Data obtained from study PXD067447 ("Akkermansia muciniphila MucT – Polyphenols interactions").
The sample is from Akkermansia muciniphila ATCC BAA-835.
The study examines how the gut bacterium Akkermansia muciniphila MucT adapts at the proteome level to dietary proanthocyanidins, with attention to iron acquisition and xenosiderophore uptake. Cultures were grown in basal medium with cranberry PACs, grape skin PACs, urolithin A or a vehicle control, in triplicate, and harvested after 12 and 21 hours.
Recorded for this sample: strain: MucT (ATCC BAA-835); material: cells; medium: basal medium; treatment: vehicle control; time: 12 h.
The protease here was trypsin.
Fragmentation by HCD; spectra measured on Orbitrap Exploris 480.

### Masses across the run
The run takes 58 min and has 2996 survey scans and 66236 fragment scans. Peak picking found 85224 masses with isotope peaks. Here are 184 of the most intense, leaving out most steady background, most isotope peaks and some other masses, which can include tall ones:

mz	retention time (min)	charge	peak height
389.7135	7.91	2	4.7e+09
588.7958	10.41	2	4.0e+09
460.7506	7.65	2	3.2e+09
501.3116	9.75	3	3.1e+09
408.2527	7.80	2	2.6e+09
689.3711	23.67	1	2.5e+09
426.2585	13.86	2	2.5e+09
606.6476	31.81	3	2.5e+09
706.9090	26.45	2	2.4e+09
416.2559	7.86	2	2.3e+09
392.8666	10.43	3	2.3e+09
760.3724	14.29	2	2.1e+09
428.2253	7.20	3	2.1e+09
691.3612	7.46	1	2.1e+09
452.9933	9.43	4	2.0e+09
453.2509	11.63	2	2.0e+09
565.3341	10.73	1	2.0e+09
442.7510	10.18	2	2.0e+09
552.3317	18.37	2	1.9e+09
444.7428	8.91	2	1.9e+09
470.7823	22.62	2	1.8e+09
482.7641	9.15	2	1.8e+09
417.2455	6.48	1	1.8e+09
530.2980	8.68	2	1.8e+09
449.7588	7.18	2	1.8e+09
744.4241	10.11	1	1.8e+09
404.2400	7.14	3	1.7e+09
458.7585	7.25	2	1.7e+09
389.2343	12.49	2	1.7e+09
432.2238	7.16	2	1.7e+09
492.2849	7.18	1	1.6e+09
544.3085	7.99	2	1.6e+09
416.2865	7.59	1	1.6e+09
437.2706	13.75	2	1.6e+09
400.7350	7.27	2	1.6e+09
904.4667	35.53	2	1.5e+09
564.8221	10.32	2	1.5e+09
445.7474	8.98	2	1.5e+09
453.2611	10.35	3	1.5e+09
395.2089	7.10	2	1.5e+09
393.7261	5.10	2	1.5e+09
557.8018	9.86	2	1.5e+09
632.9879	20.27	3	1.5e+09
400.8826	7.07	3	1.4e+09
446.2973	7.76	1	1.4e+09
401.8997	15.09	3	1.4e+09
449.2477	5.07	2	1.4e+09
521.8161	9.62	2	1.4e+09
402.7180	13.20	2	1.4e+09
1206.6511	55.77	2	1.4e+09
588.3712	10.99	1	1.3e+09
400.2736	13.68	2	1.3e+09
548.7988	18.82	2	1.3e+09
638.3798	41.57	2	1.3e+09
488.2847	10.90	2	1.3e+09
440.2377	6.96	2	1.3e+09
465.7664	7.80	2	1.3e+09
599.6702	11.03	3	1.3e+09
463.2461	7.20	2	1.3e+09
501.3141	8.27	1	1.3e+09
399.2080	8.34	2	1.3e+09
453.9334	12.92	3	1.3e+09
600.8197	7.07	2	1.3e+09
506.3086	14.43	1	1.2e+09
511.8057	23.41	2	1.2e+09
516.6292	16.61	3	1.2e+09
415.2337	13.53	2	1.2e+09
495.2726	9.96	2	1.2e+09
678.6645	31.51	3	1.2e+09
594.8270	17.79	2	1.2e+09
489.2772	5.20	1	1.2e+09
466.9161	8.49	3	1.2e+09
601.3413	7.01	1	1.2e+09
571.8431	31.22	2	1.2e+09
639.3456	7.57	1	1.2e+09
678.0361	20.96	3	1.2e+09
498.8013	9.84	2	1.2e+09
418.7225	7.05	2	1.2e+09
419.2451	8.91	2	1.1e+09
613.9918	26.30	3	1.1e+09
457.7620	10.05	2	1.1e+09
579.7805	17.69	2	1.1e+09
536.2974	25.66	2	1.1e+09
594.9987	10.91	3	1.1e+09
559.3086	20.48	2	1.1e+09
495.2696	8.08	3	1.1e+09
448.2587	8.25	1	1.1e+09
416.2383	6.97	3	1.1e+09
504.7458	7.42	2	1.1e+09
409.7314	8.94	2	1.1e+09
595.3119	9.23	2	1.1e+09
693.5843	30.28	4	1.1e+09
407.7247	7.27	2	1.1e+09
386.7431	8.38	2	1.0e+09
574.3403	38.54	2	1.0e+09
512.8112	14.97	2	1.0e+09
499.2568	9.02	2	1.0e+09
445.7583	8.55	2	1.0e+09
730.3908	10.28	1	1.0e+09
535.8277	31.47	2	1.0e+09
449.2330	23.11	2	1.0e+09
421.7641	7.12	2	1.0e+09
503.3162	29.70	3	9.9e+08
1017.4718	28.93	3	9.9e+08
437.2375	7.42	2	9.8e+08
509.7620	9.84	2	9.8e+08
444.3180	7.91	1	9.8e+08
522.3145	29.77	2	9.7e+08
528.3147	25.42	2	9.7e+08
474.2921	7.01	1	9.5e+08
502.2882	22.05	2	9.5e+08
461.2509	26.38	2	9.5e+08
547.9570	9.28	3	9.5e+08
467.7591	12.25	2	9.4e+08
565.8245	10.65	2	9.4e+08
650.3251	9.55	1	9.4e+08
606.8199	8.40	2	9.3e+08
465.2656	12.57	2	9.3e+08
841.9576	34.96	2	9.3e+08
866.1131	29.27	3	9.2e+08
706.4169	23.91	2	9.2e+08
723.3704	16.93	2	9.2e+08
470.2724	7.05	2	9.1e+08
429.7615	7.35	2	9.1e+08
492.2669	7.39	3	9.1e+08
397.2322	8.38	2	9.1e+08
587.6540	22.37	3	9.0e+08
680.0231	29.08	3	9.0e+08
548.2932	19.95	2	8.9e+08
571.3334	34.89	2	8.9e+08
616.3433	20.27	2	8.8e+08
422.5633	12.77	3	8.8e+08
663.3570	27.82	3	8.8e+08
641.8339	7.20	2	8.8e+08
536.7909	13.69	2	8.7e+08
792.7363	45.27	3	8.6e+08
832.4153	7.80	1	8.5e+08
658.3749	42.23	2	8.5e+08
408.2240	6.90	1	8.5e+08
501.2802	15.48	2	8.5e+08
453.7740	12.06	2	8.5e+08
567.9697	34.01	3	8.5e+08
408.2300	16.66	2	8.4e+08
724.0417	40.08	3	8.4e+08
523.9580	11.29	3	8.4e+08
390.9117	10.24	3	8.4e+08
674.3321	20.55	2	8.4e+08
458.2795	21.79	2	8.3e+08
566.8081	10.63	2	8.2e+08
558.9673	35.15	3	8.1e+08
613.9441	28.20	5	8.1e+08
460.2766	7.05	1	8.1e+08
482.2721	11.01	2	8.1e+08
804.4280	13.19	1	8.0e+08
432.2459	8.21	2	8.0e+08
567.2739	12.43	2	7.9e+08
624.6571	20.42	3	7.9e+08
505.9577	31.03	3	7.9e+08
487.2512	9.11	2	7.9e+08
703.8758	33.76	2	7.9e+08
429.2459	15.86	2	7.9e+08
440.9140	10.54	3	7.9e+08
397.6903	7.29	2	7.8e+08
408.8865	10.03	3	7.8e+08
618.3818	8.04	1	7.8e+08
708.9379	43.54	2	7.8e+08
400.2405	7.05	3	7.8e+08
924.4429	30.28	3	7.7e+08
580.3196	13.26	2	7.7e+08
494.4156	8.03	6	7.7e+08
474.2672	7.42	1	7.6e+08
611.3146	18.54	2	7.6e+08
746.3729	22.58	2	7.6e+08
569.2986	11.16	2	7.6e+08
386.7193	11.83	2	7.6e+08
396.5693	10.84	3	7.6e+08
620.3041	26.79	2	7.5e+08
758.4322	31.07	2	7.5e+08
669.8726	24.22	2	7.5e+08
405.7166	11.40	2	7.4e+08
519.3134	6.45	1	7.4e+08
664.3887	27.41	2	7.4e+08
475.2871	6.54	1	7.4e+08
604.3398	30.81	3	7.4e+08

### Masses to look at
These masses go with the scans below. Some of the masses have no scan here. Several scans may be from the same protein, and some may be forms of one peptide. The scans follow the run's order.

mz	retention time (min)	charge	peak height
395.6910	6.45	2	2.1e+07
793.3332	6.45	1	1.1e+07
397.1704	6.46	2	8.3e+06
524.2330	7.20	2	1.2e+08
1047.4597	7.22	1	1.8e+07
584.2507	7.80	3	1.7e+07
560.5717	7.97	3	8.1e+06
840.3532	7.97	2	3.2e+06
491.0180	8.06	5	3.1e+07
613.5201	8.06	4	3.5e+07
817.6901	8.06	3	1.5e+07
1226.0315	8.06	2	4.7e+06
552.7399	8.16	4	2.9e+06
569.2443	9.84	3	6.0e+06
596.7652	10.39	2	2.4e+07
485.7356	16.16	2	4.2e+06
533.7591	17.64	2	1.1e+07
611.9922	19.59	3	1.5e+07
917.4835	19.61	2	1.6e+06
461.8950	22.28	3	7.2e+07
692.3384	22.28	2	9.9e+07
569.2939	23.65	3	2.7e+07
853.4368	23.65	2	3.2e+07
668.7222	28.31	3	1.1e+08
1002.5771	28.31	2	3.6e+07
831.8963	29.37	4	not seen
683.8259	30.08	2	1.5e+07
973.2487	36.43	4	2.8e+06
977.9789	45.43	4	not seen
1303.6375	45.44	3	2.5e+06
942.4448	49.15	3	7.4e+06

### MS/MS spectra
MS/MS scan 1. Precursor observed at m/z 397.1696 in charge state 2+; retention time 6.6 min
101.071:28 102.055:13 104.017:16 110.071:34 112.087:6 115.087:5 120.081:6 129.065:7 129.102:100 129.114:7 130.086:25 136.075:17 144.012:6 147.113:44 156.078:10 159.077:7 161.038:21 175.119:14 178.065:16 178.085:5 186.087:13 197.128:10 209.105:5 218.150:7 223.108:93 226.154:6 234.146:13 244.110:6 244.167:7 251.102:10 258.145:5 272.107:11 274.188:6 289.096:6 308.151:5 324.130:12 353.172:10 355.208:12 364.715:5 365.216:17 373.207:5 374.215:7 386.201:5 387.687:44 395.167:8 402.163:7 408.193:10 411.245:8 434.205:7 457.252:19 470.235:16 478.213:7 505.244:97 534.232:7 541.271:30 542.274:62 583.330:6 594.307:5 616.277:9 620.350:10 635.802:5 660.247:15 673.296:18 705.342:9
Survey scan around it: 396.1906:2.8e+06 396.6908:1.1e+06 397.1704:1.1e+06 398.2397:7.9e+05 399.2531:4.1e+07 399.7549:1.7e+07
Labelled peaks: y1+ 147.113; y2+ 234.146; y3+ 408.193; y4+ 505.244; b2+ 161.038; b3+ 289.096; y1-H2O+ 129.102; y1-NH3+ 130.086; y5-NH3+ 616.277; y5-H2O++ 308.151; y6-NH3+ 673.296; imm. Q 101.071
Match: CGQPC(pam)SK - fairly high, 90%
Source protein: Metallothionein (Amuc_1311, B2URQ0)

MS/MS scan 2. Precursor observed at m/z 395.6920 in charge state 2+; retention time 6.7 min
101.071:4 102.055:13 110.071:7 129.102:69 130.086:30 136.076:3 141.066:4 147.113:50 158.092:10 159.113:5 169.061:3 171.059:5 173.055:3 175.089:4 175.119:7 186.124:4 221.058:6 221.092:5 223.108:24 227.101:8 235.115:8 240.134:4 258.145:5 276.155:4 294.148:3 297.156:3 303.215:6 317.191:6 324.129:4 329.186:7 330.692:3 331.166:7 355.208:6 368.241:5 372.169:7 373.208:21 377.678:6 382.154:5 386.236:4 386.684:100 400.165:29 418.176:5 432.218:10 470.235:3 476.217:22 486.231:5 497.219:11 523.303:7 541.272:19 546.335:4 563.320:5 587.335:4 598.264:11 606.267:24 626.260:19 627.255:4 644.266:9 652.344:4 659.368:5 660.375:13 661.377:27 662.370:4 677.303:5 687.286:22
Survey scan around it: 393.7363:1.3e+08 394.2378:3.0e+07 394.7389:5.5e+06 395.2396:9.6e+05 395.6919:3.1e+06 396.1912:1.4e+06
Labelled peaks: y1+ 147.113; y2+ 276.155; y3+ 373.208; y4+ 476.217; y6++ 331.166; b4+ 418.176; b6+ 644.266; y1-H2O+ 129.102; y1-NH3+ 130.086; y2-H2O+ 258.145; y5-NH3++ 294.148; b2-H2O+ 169.061; b3-H2O+ 297.156; b4-H2O+ 400.165; b5-H2O+ 497.219; b6-H2O+ 626.260; a1+ 102.055; parent-H2O++ 386.684; internal GK 186.124; internal PE 227.101
Match: EGKCPEK - high, 98%
Source protein: Metallothionein (Amuc_1311, B2URQ0)

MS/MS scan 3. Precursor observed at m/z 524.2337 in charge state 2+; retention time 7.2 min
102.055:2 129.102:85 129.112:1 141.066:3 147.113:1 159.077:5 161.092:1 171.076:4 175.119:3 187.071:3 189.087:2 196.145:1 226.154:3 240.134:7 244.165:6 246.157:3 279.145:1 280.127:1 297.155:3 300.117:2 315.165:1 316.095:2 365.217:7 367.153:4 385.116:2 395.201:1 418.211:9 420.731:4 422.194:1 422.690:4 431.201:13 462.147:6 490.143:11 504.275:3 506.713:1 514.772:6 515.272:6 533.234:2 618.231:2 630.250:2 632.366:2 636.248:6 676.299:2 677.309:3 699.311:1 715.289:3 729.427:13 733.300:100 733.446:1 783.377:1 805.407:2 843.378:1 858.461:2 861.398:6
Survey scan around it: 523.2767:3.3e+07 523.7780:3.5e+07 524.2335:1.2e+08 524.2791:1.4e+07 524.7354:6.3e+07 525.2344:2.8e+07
Labelled peaks: y1+ 147.113; y2+ 244.165; y3+ 418.211; y4+ 533.234; y5+ 636.248; y6+ 733.300; y6++ 367.153; y7+ 861.398; y7++ 431.201; b2+ 187.071; b3+ 315.165; b6+ 630.250; y1-H2O+ 129.102; y2-H2O+ 226.154; y5-H2O+ 618.231; y6-H2O+ 715.289; y7-H2O+ 843.378; y7-H2O++ 422.194; y7-NH3++ 422.690; b3-H2O+ 297.155; a2+ 159.077; internal PCD 316.095; internal PCDC(pam) 490.143; imm. E 102.055
Match: GEKPCDC(pam)PK - fairly high, 90%
Source protein: Metallothionein (Amuc_1311, B2URQ0)

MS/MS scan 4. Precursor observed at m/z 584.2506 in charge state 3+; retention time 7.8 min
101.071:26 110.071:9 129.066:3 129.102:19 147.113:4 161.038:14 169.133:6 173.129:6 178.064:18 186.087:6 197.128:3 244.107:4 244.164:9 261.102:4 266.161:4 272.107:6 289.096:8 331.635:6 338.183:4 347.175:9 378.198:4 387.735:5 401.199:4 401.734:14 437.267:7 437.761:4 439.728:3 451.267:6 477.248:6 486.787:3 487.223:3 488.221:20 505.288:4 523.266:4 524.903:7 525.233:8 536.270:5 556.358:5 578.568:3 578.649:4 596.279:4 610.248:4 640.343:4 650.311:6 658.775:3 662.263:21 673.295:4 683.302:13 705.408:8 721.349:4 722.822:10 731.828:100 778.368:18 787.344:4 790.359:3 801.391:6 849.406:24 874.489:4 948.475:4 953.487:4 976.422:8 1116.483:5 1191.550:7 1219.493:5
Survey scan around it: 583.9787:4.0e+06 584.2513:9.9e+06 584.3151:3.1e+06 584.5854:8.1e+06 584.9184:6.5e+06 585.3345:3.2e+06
Relative to scan 1, the neutral mass is about 957.41 Da heavier. The peaks in common include scan 1's b2+, b3+ and y1+. Moved by the same mass: scan 1's y2+ to 1191.550 (y11+ here).
Labelled peaks: y1+ 147.113; y2+ 244.164; y3+ 347.175; y6+ 662.263; y6++ 331.635; y7+ 790.359; y9+ 976.422; y11+ 1191.550; y11++ 596.279; y12++ 683.302; y13++ 731.828; y13+++ 488.221; b2+ 161.038; b3+ 289.096; y1-H2O+ 129.102; y13-H2O++ 722.822; y14-NH3++ 787.344; a3+ 261.102; internal GQ 186.087; internal PC(pam) 272.107; internal PC(pam)SKGE 673.295; imm. Q 101.071
Match: CGQPC(pam)SKGEKPCDCPK - fairly high, 90%
Source protein: Metallothionein (Amuc_1311, B2URQ0)

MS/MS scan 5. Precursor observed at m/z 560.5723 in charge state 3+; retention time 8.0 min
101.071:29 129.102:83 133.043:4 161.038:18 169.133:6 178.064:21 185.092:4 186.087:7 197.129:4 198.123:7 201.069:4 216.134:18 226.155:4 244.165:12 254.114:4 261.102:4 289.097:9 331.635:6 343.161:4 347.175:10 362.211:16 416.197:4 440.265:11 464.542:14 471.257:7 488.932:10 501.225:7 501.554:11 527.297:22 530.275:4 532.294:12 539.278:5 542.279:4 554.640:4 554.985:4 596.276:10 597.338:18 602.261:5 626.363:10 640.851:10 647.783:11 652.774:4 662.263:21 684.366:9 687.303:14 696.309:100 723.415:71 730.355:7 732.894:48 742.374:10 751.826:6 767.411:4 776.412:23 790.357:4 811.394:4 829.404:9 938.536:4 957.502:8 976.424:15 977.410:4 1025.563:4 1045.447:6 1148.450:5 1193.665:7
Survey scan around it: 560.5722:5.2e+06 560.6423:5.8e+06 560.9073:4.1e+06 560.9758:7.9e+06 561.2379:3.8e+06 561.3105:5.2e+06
Compared with scan 4, this peptide measures about 71.03 Da lighter. The peaks in common include that scan's b3+, y2+, y3+, y6+, y6++, y7+, y9+ and y11++. Moved by the same mass, divided by the ion's charge: that scan's y12++ to 647.783, y13++ to 696.309, y13+++ to 464.542.
Labelled peaks: y2+ 244.165; y3+ 347.175; y6+ 662.263; y6++ 331.635; y7+ 790.357; y9+ 976.424; y11++ 596.276; y12++ 647.783; y13++ 696.309; y13+++ 464.542; b2+ 161.038; b3+ 289.097; y1-H2O+ 129.102; y2-H2O+ 226.155; y13-H2O++ 687.303; y14-NH3++ 751.826; a2+ 133.043; a3+ 261.102; internal PCSK 416.197; internal PCSKGE 602.261; imm. Q 101.071
Match: CGQPCSKGEKPCDCPK - high, 99%
Source protein: Metallothionein (Amuc_1311, B2URQ0)
Probable second peptide in the scan: KSPSSPASSKPVSPPAR [z=3] - b2+ 216.134; y4+ 440.265; y5+ 527.297; y6+ 626.363; y7+ 723.415; b8+ 742.374; b9+ 829.404; y9+ 938.536; b10+ 957.502; y12+ 1193.665

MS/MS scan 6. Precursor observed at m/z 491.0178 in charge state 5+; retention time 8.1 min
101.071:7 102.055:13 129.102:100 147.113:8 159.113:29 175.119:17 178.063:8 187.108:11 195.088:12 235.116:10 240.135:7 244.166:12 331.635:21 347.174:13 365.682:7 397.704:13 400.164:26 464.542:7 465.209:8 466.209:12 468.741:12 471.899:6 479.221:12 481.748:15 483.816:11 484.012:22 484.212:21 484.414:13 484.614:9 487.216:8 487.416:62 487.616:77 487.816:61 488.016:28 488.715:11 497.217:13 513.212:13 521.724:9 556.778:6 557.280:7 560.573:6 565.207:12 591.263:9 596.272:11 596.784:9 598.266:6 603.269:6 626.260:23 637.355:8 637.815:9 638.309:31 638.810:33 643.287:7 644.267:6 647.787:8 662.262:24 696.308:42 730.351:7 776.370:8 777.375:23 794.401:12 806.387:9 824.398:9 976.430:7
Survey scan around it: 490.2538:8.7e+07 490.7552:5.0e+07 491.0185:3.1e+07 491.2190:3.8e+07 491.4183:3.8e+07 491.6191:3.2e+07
Compared with scan 5, the neutral mass is about 771.36 Da heavier. Shared peaks include scan 5's y3+, y6+, y6++, y9+, y11++, y12++, y13++ and y13+++.
Labelled peaks: y1+ 147.113; y2+ 244.166; y3+ 347.174; y5+ 565.207; y6+ 662.262; y6++ 331.635; y9+ 976.430; y9++ 488.715; y11++ 596.272; y12++ 647.787; y13++ 696.308; y13+++ 464.542; y16+++ 560.573; y17+++ 603.269; y22^5 465.209; b6+ 644.267; y1-H2O+ 129.102; b4-H2O+ 400.164; b5-H2O+ 497.217; b6-H2O+ 626.260; b10-H2O++ 521.724; a1+ 102.055; parent-H2O^5 487.416; parent-NH3^5 487.616; internal PEKCGQ 643.287; imm. Q 101.071; parent-NH3^5 isotope 487.816; parent-NH3^5 2nd isotope 488.016
Match: EGKCPEKCGQPCSKGEKPCDCPK - high, 99%
Source protein: Metallothionein (Amuc_1311, B2URQ0)

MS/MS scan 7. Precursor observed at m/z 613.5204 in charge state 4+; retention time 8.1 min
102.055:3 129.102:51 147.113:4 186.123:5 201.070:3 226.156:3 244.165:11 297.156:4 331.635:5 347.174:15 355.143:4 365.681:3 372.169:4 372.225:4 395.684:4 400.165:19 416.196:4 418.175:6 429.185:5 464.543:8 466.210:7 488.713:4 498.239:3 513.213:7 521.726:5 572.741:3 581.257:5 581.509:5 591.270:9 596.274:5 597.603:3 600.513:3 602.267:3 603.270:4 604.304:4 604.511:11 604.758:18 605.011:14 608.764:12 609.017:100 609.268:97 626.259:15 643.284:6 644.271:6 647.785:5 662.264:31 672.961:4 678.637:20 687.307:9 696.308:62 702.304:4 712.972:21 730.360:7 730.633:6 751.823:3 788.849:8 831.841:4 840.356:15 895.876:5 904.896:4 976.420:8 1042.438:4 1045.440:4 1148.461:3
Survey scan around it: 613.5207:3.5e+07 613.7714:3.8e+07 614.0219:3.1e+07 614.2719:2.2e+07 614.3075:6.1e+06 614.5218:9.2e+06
The same neutral mass as scan 6, at another charge and at about the same time. Recurring here: scan 6's y6++, y9+, y9++, y11++, y12++, y13++, y13+++ and y17+++.
Labelled peaks: y1+ 147.113; y2+ 244.165; y3+ 347.174; y6+ 662.264; y6++ 331.635; y7++ 395.684; y9+ 976.420; y9++ 488.713; y11++ 596.274; y12++ 647.785; y13++ 696.308; y13+++ 464.543; y15++ 788.849; y16++ 840.356; y17+++ 603.270; y19+++ 678.637; y20+++ 712.972; y22++++ 581.257; b4+ 418.175; b6+ 644.271; b20+++ 702.304; y1-H2O+ 129.102; y2-H2O+ 226.156; y13-H2O++ 687.307; y14-NH3++ 751.823; y16-NH3++ 831.841; b3-H2O+ 297.156; b4-H2O+ 400.165; b6-H2O+ 626.259; b8-H2O++ 429.185; b10-H2O+ 1042.438; b10-H2O++ 521.726; a1+ 102.055; parent-H2O++++ 609.017; parent-NH3++++ 609.268; internal GK 186.123; internal CP 201.070; internal PCSK 416.196; internal PEKCGQ 643.284; y22++++ isotope 581.509
Match: EGKCPEKCGQPCSKGEKPCDCPK - high, 99%
Source protein: Metallothionein (Amuc_1311, B2URQ0)

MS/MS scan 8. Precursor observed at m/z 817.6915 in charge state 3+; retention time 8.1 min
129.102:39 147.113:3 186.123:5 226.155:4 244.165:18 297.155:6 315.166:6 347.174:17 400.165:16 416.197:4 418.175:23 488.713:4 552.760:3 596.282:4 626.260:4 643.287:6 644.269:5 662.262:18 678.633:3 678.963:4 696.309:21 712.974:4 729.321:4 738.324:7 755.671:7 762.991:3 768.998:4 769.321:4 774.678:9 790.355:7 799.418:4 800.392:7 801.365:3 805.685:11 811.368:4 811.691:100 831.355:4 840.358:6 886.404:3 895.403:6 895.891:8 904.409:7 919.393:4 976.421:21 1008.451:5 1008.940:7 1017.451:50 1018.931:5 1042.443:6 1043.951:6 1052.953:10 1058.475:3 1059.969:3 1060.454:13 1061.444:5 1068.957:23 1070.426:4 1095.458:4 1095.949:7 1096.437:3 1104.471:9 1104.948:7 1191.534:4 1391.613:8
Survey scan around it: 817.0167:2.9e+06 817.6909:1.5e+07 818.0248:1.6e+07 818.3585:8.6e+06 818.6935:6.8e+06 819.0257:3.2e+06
The same neutral mass as scan 6, in a different charge state and at about the same time. The peaks in common include that scan's y1+, y2+, y3+, y6+, y9+, y9++, y11++ and y13++.
Labelled peaks: y1+ 147.113; y2+ 244.165; y3+ 347.174; y6+ 662.262; y7+ 790.355; y8+ 919.393; y9+ 976.421; y9++ 488.713; y10++ 552.760; y11+ 1191.534; y11++ 596.282; y13+ 1391.613; y13++ 696.309; y16++ 840.358; y17++ 904.409; y19++ 1017.451; y20++ 1068.957; y20+++ 712.974; y21+++ 755.671; y22+++ 774.678; b3+ 315.166; b4+ 418.175; b6+ 644.269; b10+ 1060.454; b14++ 738.324; b16++ 831.355; b17++ 895.403; b20++ 1052.953; y1-H2O+ 129.102; y2-H2O+ 226.155; y17-NH3++ 895.891; y19-H2O++ 1008.451; y19-NH3++ 1008.940; b3-H2O+ 297.155; b4-H2O+ 400.165; b6-H2O+ 626.260; b10-H2O+ 1042.443; b14-H2O++ 729.321; b17-H2O++ 886.404; b20-H2O++ 1043.951; b21-H2O++ 1095.458; b21-NH3++ 1095.949; parent-H2O+++ 811.691; internal GK 186.123; internal PCSK 416.197; internal PEKCGQ 643.287
Match: EGKCPEKCGQPCSKGEKPCDCPK - high, 99%
Source protein: Metallothionein (Amuc_1311, B2URQ0)

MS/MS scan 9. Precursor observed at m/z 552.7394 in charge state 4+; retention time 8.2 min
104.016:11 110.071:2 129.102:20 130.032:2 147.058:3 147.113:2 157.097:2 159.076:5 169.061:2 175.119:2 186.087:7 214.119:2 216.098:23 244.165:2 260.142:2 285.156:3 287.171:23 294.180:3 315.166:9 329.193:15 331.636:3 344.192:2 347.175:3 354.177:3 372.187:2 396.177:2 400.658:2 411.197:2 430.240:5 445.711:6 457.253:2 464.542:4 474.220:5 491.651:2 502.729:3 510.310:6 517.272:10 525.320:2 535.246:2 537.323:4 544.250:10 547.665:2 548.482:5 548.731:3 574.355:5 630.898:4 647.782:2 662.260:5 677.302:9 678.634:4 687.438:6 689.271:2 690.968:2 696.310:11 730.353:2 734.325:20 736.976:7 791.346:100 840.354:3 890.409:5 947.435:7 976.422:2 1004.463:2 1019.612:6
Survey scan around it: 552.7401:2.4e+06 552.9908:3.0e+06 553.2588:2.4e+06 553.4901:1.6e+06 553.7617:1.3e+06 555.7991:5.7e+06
Labelled peaks: y1+ 147.113; y2+ 244.165; y3+ 347.175; y6+ 662.260; y6++ 331.636; y9+ 976.422; y12++ 647.782; y13++ 696.310; y13+++ 464.542; y16++ 840.354; y19+++ 678.634; b6+ 689.271; y1-H2O+ 129.102; y10-NH3++ 544.250; b7-NH3++ 400.658; a1+ 147.058; parent-NH3++++ 548.482; parent-NH3++++ isotope 548.731
Match: C(pam)PEKCGQPCSKGEKPCDCPK - very low, 35%
Source protein: Metallothionein (Amuc_1311, B2URQ0), if the peptide is right

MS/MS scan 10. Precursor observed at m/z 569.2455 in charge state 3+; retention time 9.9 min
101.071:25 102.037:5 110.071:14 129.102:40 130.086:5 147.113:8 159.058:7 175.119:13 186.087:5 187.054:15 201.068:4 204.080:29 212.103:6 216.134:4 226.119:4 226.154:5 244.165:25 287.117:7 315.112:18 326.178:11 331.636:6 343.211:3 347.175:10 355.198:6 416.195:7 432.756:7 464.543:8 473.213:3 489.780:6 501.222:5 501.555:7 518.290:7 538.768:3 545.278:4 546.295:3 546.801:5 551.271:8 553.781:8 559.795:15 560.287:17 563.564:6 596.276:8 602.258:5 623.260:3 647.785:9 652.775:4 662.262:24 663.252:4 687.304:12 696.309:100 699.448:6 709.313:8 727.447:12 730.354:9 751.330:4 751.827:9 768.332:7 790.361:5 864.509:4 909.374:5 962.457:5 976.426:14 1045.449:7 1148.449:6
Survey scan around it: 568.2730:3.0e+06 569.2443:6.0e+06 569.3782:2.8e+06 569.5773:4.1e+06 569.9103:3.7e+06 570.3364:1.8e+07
Against scan 5, this peptide measures about 26.02 Da heavier. Recurring here: scan 5's y6+, y6++, y7+, y9+, y11++, y12++, y13++ and y13+++. Moved by the same mass: scan 5's b2+ to 187.054, b3+ to 315.112.
Labelled peaks: y1+ 147.113; y2+ 244.165; y3+ 347.175; y6+ 662.262; y6++ 331.636; y7+ 790.361; y9+ 976.426; y11++ 596.276; y12++ 647.785; y13++ 696.309; y13+++ 464.543; b2+ 187.054; b3+ 315.112; y1-H2O+ 129.102; y1-NH3+ 130.086; y2-H2O+ 226.154; y13-H2O++ 687.304; y14-H2O++ 751.330; y14-NH3++ 751.827; a1+ 102.037; a2+ 159.058; a3+ 287.117; parent-NH3+++ 563.564; internal GQ 186.087; internal PC 201.068; internal SK 216.134; internal QP 226.119; internal EKP 355.198; internal PCSK 416.195; internal PCSKGE 602.258; imm. Q 101.071
Match: (+26)-CGQPCSKGEKPCDCPK - fairly high, 85%
Source protein: Metallothionein (Amuc_1311, B2URQ0)

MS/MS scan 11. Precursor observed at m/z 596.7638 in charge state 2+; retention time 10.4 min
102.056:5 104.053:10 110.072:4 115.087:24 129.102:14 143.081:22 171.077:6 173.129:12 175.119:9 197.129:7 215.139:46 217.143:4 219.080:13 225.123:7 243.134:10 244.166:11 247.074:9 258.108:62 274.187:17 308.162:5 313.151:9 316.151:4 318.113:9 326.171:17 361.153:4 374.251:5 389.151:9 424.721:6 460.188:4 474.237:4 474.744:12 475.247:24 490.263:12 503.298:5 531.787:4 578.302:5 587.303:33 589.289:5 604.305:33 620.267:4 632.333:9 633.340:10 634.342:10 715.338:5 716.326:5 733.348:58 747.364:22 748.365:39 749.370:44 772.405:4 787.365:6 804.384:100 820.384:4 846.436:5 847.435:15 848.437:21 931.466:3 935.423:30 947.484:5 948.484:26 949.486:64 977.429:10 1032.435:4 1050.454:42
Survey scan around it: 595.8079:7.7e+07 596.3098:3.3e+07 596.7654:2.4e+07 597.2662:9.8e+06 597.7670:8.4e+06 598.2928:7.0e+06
Labelled peaks: y1+ 175.119; y2+ 274.187; y4+ 490.263; y5+ 604.305; y6+ 733.348; y7+ 804.384; y8+ 935.423; y9+ 1050.454; b2+ 143.081; b3+ 258.108; b4+ 389.151; b5+ 460.188; y6-H2O+ 715.338; y6-NH3+ 716.326; y7-NH3+ 787.365; y9-H2O+ 1032.435; a2+ 115.087; a4+ 361.153; internal DM-CO 219.080; internal DM 247.074; internal SEV 316.151; internal ADM 318.113; imm. E 102.056; imm. M 104.053
Match: AADMAENSEVR - fairly high, 90%
Source protein: Proline--tRNA ligase (proS, B2UL92)
Probable second peptide in the scan: EITVDEEARK [z=2] - b2+ 243.134; y3+ 374.251; y5+ 632.333; y6+ 747.364; y7+ 846.436; y8+ 947.484

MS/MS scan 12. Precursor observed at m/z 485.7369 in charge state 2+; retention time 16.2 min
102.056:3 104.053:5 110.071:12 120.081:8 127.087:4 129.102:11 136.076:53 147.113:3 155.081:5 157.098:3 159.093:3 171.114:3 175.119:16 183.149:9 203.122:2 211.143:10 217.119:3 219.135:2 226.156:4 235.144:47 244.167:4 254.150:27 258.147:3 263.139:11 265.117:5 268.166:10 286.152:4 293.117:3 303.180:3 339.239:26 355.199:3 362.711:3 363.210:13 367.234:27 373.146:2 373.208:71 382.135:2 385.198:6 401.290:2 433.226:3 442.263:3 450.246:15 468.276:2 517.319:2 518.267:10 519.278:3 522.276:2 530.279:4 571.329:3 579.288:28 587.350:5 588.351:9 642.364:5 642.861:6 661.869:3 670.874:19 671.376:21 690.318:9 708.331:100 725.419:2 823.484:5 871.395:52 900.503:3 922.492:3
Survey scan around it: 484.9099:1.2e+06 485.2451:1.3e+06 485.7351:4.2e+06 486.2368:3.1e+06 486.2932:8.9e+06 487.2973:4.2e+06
Labelled peaks: y1+ 175.119; y2+ 303.180; y3+ 450.246; y4+ 579.288; y5+ 708.331; y6+ 871.395; b2+ 263.139; y2-NH3+ 286.152; y5-H2O+ 690.318; a2+ 235.144; imm. E 102.056; imm. F 120.081; imm. Y 136.076
Match: VYEEFQR - high, 99%
Source protein: Proline--tRNA ligase (proS, B2UL92)

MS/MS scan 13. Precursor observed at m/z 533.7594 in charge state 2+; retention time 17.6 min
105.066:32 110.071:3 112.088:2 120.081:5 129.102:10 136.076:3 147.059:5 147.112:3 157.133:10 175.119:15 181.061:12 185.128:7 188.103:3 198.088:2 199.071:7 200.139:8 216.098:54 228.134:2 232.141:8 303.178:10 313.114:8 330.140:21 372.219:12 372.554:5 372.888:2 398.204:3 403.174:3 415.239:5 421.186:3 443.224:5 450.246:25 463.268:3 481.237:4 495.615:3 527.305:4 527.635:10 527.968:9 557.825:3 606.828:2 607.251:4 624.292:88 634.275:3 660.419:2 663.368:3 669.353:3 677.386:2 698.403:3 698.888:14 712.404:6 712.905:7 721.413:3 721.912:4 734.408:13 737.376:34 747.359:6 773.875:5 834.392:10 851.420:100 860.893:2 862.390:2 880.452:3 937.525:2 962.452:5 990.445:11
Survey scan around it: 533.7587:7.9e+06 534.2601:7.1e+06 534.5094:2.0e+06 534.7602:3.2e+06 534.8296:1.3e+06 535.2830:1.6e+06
Labelled peaks: y1+ 175.119; y2+ 232.141; y3+ 303.178; y4+ 450.246; y5+ 624.292; y6+ 737.376; y7+ 851.420; b2+ 216.098; b3+ 330.140; b4+ 443.224; y7-NH3+ 834.392; y8-NH3+ 962.452; b2-H2O+ 198.088; b2-NH3+ 199.071; b3-NH3+ 313.114; a2+ 188.103; internal NI-CO 200.139; internal NI 228.134; imm. R-NH3 112.088; imm. F 120.081
Match: SQNIC(pam)FAGR - fairly high, 90%
Source protein: Proline--tRNA ligase (proS, B2UL92)

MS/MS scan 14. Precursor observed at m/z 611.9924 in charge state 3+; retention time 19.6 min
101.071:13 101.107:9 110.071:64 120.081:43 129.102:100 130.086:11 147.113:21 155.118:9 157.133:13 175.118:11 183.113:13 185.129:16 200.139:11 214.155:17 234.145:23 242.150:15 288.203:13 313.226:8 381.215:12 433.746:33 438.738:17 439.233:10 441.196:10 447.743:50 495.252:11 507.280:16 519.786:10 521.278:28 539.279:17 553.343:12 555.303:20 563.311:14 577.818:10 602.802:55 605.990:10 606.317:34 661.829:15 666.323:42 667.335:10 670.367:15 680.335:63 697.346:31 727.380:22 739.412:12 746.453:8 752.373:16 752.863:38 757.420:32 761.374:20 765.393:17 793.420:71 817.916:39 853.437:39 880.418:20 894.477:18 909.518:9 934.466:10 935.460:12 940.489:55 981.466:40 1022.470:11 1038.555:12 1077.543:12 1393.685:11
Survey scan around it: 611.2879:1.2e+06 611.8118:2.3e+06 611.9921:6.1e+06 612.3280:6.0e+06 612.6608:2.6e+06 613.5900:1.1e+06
Labelled peaks: y1+ 147.113; y2+ 234.145; y3+ 381.215; y4+ 495.252; y6+ 680.335; y7+ 793.420; y8+ 940.489; y9+ 1077.543; y9++ 539.279; y12++ 661.829; y13+ 1393.685; y13++ 697.346; y14++ 761.374; y15++ 817.916; y16++ 853.437; b2+ 200.139; b3+ 313.226; b8+ 757.420; b9+ 894.477; b9++ 447.743; b10++ 521.278; b11++ 577.818; b14++ 727.380; y1-H2O+ 129.102; y1-NH3+ 130.086; y14-H2O++ 752.373; y14-NH3++ 752.863; b2-NH3+ 183.113; b8-H2O+ 739.412; b9-H2O++ 438.738; b9-NH3++ 439.233; a1+ 101.107; parent-H2O+++ 605.990; parent-NH3+++ 606.317; internal AI-CO 157.133; internal AI 185.129; internal IQ-CO 214.155; internal IQ 242.150; imm. Q 101.071; imm. H 110.071; imm. F 120.081
Match: KAIQAGTSHFLGQNFSK - high, 99%
Source protein: Proline--tRNA ligase (proS, B2UL92)

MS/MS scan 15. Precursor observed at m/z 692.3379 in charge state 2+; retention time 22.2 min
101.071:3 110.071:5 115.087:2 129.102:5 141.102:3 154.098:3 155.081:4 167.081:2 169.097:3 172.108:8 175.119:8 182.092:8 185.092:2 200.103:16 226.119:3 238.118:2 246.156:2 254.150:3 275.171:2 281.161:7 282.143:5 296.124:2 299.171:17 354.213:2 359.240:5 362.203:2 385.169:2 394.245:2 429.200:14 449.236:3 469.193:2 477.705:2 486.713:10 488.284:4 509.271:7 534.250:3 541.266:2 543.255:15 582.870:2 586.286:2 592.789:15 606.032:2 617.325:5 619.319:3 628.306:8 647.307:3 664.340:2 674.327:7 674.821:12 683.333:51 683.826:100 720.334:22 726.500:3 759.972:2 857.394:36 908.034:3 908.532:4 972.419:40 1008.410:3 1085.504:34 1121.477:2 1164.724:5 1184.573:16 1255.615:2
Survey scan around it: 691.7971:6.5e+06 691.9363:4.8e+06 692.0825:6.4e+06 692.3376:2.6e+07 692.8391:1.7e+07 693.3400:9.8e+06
Labelled peaks: y1+ 175.119; y2+ 246.156; y3+ 359.240; y4+ 488.284; y5+ 617.325; y6+ 720.334; y7+ 857.394; y7++ 429.200; y8+ 972.419; y8++ 486.713; y9+ 1085.504; y9++ 543.255; y10+ 1184.573; y10++ 592.789; y11+ 1255.615; y11++ 628.306; b2+ 200.103; b3+ 299.171; b6+ 664.340; y8-H2O++ 477.705; y9-H2O++ 534.250; b2-H2O+ 182.092; b3-H2O+ 281.161; b3-NH3+ 282.143; b4-H2O+ 394.245; b5-H2O+ 509.271; b9-NH3+ 1008.410; a1+ 101.071; a2+ 172.108; parent-H2O++ 683.333; parent-NH3++ 683.826; imm. H 110.071
Match: QAVLDHCEELAR - high, 99%
Source protein: Proline--tRNA ligase (proS, B2UL92)

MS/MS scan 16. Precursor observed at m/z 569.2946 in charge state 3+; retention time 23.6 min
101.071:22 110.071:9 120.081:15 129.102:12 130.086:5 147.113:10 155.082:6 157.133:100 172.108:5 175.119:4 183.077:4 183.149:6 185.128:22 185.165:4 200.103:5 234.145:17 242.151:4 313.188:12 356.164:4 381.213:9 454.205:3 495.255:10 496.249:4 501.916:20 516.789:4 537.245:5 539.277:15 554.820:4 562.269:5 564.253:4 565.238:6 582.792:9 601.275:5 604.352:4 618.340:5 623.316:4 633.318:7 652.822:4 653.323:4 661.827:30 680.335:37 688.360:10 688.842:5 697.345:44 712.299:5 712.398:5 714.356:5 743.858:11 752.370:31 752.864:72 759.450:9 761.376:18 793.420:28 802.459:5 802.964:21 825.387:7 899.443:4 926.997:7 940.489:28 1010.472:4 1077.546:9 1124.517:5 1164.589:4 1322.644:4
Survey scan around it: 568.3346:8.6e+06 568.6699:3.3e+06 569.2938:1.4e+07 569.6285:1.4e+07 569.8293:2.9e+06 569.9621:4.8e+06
Relative to scan 14, the neutral mass is about 128.09 Da lighter. Recurring here: that scan's y6+, y7+, y8+, y9+, y9++, y12++, y13++ and y14++. Shifted by that mass: that scan's b3+ to 185.128 (b2+ here).
Labelled peaks: y1+ 147.113; y2+ 234.145; y3+ 381.213; y4+ 495.255; y5+ 623.316; y6+ 680.335; y7+ 793.420; y8+ 940.489; y9+ 1077.546; y9++ 539.277; y10+ 1164.589; y10++ 582.792; y11++ 633.318; y12+ 1322.644; y12++ 661.827; y13++ 697.345; y14++ 761.376; b2+ 185.128; b3+ 313.188; y1-H2O+ 129.102; y1-NH3+ 130.086; y12-H2O++ 652.822; y14-H2O++ 752.370; y14-NH3++ 752.864; a2+ 157.133; internal QA-CO 172.108; internal QA 200.103; internal IQ 242.151; imm. Q 101.071; imm. H 110.071; imm. F 120.081; y12-H2O++ isotope 653.323
Match: AIQAGTSHFLGQNFSK - high, 99%
Source protein: Proline--tRNA ligase (proS, B2UL92)

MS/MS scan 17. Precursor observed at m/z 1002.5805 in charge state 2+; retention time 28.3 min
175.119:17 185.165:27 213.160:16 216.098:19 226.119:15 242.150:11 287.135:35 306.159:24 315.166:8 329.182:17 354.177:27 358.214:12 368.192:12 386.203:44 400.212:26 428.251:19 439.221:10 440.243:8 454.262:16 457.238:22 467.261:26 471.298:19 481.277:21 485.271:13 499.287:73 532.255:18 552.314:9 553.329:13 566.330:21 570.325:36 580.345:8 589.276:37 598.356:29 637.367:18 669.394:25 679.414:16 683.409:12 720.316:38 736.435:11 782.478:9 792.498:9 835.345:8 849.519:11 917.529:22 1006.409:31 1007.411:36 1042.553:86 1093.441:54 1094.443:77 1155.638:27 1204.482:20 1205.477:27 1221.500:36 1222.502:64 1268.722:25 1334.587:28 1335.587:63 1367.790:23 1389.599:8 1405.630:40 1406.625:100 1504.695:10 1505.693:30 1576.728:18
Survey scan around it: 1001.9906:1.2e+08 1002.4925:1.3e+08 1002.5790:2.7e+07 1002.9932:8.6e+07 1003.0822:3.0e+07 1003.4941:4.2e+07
Labelled peaks: y1+ 175.119; y9+ 1042.553; y10+ 1155.638; y11+ 1268.722; y12+ 1367.790; y16++ 917.529; b6+ 637.367; b7+ 736.435; b8+ 849.519
Match: VAPQQIVIIPVTPKEESR - fairly high, 90%
Source protein: Proline--tRNA ligase (proS, B2UL92)
Probable second peptide in the scan: LVSGAAVALQSGNDMGPEMR [z=2] - b2+ 213.160; y2+ 306.159; b5+ 428.251; b6+ 499.287; y4+ 532.255; y5+ 589.276; b7+ 598.356; b8+ 669.394; y6+ 720.316; b9+ 782.478; y7+ 835.345; y9+ 1006.409; y10+ 1093.441; y11+ 1221.500; y12+ 1334.587; y14+ 1504.695

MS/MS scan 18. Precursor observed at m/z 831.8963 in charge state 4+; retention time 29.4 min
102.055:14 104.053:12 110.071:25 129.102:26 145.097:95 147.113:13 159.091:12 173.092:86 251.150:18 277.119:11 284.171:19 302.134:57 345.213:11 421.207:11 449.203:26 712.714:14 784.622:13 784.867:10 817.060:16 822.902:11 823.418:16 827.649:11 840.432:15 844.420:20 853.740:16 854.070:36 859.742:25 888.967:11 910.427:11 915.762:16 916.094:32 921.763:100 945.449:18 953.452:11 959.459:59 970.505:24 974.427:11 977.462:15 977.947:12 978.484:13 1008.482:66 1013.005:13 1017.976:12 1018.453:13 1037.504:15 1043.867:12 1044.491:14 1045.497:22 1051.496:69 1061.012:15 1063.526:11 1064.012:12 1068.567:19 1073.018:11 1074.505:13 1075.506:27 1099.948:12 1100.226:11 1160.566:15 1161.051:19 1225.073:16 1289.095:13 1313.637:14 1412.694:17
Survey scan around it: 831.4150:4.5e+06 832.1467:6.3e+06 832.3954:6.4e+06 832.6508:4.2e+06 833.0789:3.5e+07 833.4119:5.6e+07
Labelled peaks: y1+ 147.113; y2+ 284.171; y14++ 844.420; y16++ 977.462; y21++ 1225.073; y21+++ 817.060; y22++ 1289.095; y22+++ 859.742; y23+++ 921.763; y24+++ 959.459; y25+++ 1008.482; y26+++ 1051.496; b2+ 173.092; b3+ 302.134; b4+ 449.203; y1-H2O+ 129.102; a2+ 145.097; a4+ 421.207; internal EF 277.119; imm. E 102.055; imm. M 104.053; imm. H 110.071; imm. W 159.091
Match: TAEFLWQEGHTAHETREEAIEETLTMHK - fairly high, 90%
Source protein: Proline--tRNA ligase (proS, B2UL92)

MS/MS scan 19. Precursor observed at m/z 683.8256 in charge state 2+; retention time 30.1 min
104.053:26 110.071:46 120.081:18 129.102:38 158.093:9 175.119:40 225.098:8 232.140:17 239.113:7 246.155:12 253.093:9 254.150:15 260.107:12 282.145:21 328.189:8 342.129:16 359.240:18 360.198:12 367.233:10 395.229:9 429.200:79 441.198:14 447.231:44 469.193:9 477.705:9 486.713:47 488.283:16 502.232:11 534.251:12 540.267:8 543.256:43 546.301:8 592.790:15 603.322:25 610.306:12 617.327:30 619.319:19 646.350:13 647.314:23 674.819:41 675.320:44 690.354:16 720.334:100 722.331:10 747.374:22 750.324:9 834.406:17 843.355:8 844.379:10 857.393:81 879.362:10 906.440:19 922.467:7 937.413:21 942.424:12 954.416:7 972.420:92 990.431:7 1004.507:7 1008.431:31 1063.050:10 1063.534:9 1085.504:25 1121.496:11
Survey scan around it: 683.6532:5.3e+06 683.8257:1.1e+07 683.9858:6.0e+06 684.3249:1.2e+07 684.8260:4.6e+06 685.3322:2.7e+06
Against scan 15, the neutral mass is about 17.02 Da lighter. Recurring here: that scan's y6+, y7+, y7++, y8+, y8++, y9+, y9++ and y10++. Shifted by that mass: that scan's b3+ to 282.145, b6+ to 647.314.
Labelled peaks: y1+ 175.119; y2+ 246.155; y3+ 359.240; y4+ 488.283; y5+ 617.327; y6+ 720.334; y7+ 857.393; y7++ 429.200; y8+ 972.420; y8++ 486.713; y9+ 1085.504; y9++ 543.256; y10++ 592.790; b3+ 282.145; b4+ 395.229; b6+ 647.314; b7+ 750.324; b8+ 879.362; b10+ 1121.496; y1-NH3+ 158.093; y8-H2O+ 954.416; y8-H2O++ 477.705; y9-H2O++ 534.251; a3+ 254.150; a4+ 367.233; a6+ 619.319; a7+ 722.331; parent-H2O++ 674.819; internal DH-CO 225.098; internal DH 253.093; internal VLD 328.189; imm. H 110.071; parent-H2O++ isotope 675.320
Match: (pyro)-QAVLDHCEELAR - high, 99%
Source protein: Proline--tRNA ligase (proS, B2UL92)

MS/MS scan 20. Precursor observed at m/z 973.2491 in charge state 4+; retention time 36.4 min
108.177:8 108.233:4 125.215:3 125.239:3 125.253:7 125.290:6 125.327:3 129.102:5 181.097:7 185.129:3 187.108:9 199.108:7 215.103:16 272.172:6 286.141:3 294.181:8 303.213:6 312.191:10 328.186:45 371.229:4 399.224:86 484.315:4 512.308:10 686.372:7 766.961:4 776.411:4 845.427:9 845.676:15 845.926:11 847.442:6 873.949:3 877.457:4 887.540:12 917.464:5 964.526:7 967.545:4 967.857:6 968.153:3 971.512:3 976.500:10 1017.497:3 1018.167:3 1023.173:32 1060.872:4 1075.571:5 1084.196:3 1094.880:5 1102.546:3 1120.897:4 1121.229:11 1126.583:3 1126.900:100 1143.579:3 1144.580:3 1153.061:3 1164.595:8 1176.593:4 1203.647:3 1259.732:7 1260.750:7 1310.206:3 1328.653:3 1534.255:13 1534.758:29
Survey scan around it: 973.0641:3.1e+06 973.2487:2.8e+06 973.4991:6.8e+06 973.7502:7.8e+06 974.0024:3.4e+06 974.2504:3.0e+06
Labelled peaks: y2+ 303.213; y6+ 776.411; y7+ 847.442; y8+ 976.500; y9+ 1075.571; y10+ 1176.593; y23++ 1328.653; y27++ 1534.255; y27+++ 1023.173; y28+++ 1060.872; y30+++ 1126.900; y31+++ 1164.595; b2+ 215.103; b3+ 328.186; b4+ 399.224; b5+ 512.308; y1-H2O+ 129.102; a2+ 187.108; a4+ 371.229; a5+ 484.315; internal PT-H2O 181.097; internal LA 185.129; internal PT 199.108; internal IPT-H2O 294.181; internal IPT 312.191; y27++ isotope 1534.758
Match: DVLAIPTIPGEKTEAERFPGAEQTYTVEAMVQDRK - fairly high, 90%
Source protein: Proline--tRNA ligase (proS, B2UL92)

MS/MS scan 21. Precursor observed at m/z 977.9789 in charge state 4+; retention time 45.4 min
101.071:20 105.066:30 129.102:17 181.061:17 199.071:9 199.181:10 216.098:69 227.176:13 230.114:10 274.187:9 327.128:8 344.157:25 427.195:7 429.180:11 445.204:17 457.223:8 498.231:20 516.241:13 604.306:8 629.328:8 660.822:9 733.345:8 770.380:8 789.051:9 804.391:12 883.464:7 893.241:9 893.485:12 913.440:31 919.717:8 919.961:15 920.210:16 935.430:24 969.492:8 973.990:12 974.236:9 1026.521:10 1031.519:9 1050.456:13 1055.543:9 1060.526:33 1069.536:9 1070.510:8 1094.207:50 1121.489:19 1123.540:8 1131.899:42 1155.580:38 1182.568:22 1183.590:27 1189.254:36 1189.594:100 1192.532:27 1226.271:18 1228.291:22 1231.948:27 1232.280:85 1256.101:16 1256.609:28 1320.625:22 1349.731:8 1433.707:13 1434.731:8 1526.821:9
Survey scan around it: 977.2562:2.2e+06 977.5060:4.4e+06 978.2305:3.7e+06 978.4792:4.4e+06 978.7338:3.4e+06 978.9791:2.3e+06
Relative to scan 11, this peptide measures about 2716.37 Da heavier. Recurring here: scan 11's y2+, y5+, y6+, y7+, y8+ and y9+.
Labelled peaks: y2+ 274.187; y5+ 604.306; y6+ 733.345; y7+ 804.391; y8+ 935.430; y9+ 1050.456; y10+ 1121.489; y11+ 1192.532; y12+ 1320.625; y12++ 660.822; y13+ 1433.707; y18++ 1069.536; y20++ 1182.568; y21++ 1256.101; y27+++ 1060.526; y28+++ 1094.207; y29+++ 1131.899; y30+++ 1155.580; y31+++ 1189.254; y32+++ 1231.948; b2+ 216.098; b3+ 344.157; b4+ 445.204; b5+ 516.241; b6+ 629.328; b2-NH3+ 199.071; b3-NH3+ 327.128; b4-H2O+ 427.195; b5-H2O+ 498.231; internal QT 230.114; imm. Q 101.071; y31+++ isotope 1189.594; y32+++ isotope 1232.280; y21++ isotope 1256.609
Match: SQQTAITPTRAQDFPEWYQQVIKAADMAENSEVR - high, 99%
Source protein: Proline--tRNA ligase (proS, B2UL92)

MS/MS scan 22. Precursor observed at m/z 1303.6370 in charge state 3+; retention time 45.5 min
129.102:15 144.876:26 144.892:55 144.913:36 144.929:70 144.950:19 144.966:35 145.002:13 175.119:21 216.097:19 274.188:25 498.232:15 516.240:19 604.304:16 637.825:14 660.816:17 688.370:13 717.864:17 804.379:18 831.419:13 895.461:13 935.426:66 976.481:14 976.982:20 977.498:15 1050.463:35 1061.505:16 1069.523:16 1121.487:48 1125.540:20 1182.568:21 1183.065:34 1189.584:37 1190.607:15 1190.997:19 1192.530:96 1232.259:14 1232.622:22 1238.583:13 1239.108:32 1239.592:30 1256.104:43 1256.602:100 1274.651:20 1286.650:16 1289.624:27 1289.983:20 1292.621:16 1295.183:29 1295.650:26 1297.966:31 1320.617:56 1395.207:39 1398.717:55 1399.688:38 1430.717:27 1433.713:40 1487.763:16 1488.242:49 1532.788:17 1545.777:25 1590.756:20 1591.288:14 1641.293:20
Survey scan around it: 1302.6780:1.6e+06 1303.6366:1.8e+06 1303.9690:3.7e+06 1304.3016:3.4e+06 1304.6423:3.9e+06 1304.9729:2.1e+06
Same neutral mass as scan 21, at another charge and at about the same time. Recurring here: that scan's y10+, y11+, y12+, y12++, y13+, y18++, y20++ and y21++.
Labelled peaks: y1+ 175.119; y2+ 274.188; y5+ 604.304; y7+ 804.379; y8+ 935.426; y9+ 1050.463; y10+ 1121.487; y11+ 1192.530; y12+ 1320.617; y12++ 660.816; y13+ 1433.713; y14+ 1532.788; y17++ 976.481; y18++ 1069.523; y20++ 1182.568; y21++ 1256.104; b2+ 216.097; b5+ 516.240; b13+ 1398.717; b14+ 1545.777; b21++ 1238.583; b26++ 1487.763; y19-NH3++ 1125.540; b5-H2O+ 498.232; b22-NH3++ 1286.650; parent-NH3+++ 1297.966; y17++ isotope 976.982; y20++ isotope 1183.065; y21++ isotope 1256.602
Match: SQQTAITPTRAQDFPEWYQQVIKAADMAENSEVR - high, 99%
Source protein: Proline--tRNA ligase (proS, B2UL92)

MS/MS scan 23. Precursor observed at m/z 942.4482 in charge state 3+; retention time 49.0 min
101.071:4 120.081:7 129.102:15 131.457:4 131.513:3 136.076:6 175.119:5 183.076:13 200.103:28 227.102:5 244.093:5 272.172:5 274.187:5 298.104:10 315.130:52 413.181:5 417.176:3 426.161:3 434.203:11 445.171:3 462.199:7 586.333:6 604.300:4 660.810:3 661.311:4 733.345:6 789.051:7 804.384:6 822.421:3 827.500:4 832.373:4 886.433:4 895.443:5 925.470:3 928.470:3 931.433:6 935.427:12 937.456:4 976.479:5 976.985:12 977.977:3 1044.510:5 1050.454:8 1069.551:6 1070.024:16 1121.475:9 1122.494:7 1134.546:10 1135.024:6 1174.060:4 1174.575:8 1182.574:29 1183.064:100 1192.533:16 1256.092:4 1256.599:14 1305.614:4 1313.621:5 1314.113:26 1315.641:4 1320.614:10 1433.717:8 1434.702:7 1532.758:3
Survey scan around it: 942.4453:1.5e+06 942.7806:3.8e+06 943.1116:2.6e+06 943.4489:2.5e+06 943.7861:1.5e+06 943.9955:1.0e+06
Relative to scan 21, this peptide measures about 1083.56 Da lighter. Recurring here: that scan's y9+, y10+, y11+, y12+, y12++, y13+, y20++ and y21++.
Labelled peaks: y1+ 175.119; y2+ 274.187; y5+ 604.300; y6+ 733.345; y7+ 804.384; y8+ 935.427; y9+ 1050.454; y10+ 1121.475; y11+ 1192.533; y12+ 1320.614; y12++ 660.810; y13+ 1433.717; y14+ 1532.758; y17++ 976.479; y20++ 1182.574; y21++ 1256.092; y22++ 1313.621; b2+ 200.103; b3+ 315.130; b4+ 462.199; y15-NH3++ 822.421; y16-NH3++ 886.433; y20-NH3++ 1174.060; b2-NH3+ 183.076; b3-NH3+ 298.104; b4-NH3+ 445.171; b16-NH3++ 937.456; a4+ 434.203; internal PE 227.102; internal QD 244.093; internal PEW 413.181; imm. Q 101.071; imm. F 120.081; imm. Y 136.076; y12++ isotope 661.311; y17++ isotope 976.985
Match: AQDFPEWYQQVIKAADMAENSEVR - high, 99%
Source protein: Proline--tRNA ligase (proS, B2UL92)

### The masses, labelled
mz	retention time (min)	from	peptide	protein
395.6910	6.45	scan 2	EGKCPEK	Metallothionein (B2URQ0)
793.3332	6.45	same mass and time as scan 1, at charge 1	CGQPC(pam)SK	Metallothionein (B2URQ0)
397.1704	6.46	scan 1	CGQPC(pam)SK	Metallothionein (B2URQ0)
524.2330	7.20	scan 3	GEKPCDC(pam)PK	Metallothionein (B2URQ0)
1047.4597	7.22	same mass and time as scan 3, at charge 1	GEKPCDC(pam)PK	Metallothionein (B2URQ0)
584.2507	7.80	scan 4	CGQPC(pam)SKGEKPCDCPK	Metallothionein (B2URQ0)
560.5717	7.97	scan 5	CGQPCSKGEKPCDCPK	Metallothionein (B2URQ0)
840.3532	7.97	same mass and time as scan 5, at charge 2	CGQPCSKGEKPCDCPK	Metallothionein (B2URQ0)
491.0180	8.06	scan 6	EGKCPEKCGQPCSKGEKPCDCPK	Metallothionein (B2URQ0)
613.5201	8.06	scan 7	EGKCPEKCGQPCSKGEKPCDCPK	Metallothionein (B2URQ0)
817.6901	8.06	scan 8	EGKCPEKCGQPCSKGEKPCDCPK	Metallothionein (B2URQ0)
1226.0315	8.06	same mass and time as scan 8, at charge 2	EGKCPEKCGQPCSKGEKPCDCPK	Metallothionein (B2URQ0)
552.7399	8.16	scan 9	C(pam)PEKCGQPCSKGEKPCDCPK (only a guess)	Metallothionein (B2URQ0), if the peptide is right
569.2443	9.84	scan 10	(+26)-CGQPCSKGEKPCDCPK	Metallothionein (B2URQ0)
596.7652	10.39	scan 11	AADMAENSEVR	proS
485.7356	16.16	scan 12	VYEEFQR	proS
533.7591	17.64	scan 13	SQNIC(pam)FAGR	proS
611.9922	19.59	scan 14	KAIQAGTSHFLGQNFSK	proS
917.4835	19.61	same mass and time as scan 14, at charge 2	KAIQAGTSHFLGQNFSK	proS
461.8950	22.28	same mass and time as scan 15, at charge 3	QAVLDHCEELAR	proS
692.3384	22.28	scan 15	QAVLDHCEELAR	proS
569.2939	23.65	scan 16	AIQAGTSHFLGQNFSK	proS
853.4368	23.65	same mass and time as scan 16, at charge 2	AIQAGTSHFLGQNFSK	proS
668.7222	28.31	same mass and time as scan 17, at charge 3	VAPQQIVIIPVTPKEESR	proS
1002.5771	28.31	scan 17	VAPQQIVIIPVTPKEESR	proS
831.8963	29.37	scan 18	TAEFLWQEGHTAHETREEAIEETLTMHK	proS
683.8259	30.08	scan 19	(pyro)-QAVLDHCEELAR	proS
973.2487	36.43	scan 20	DVLAIPTIPGEKTEAERFPGAEQTYTVEAMVQDRK	proS
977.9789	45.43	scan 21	SQQTAITPTRAQDFPEWYQQVIKAADMAENSEVR	proS
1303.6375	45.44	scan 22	SQQTAITPTRAQDFPEWYQQVIKAADMAENSEVR	proS
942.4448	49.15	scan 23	AQDFPEWYQQVIKAADMAENSEVR	proS

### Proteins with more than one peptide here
- Scans 1, 2, 3, 4, 5, 6, 7, 8 and 10: 5 peptides of Metallothionein (Amuc_1311, B2URQ0). These scans cover residues 51-73 of its 80 residues. Scan 9 may belong here too.
- Scans 11, 12, 13, 14, 15, 16, 17, 18, 19, 20, 21, 22 and 23: 11 peptides of Proline--tRNA ligase (proS, B2UL92). These scans cover residues 2-35, 170-264 and 302-331 of its 506 residues.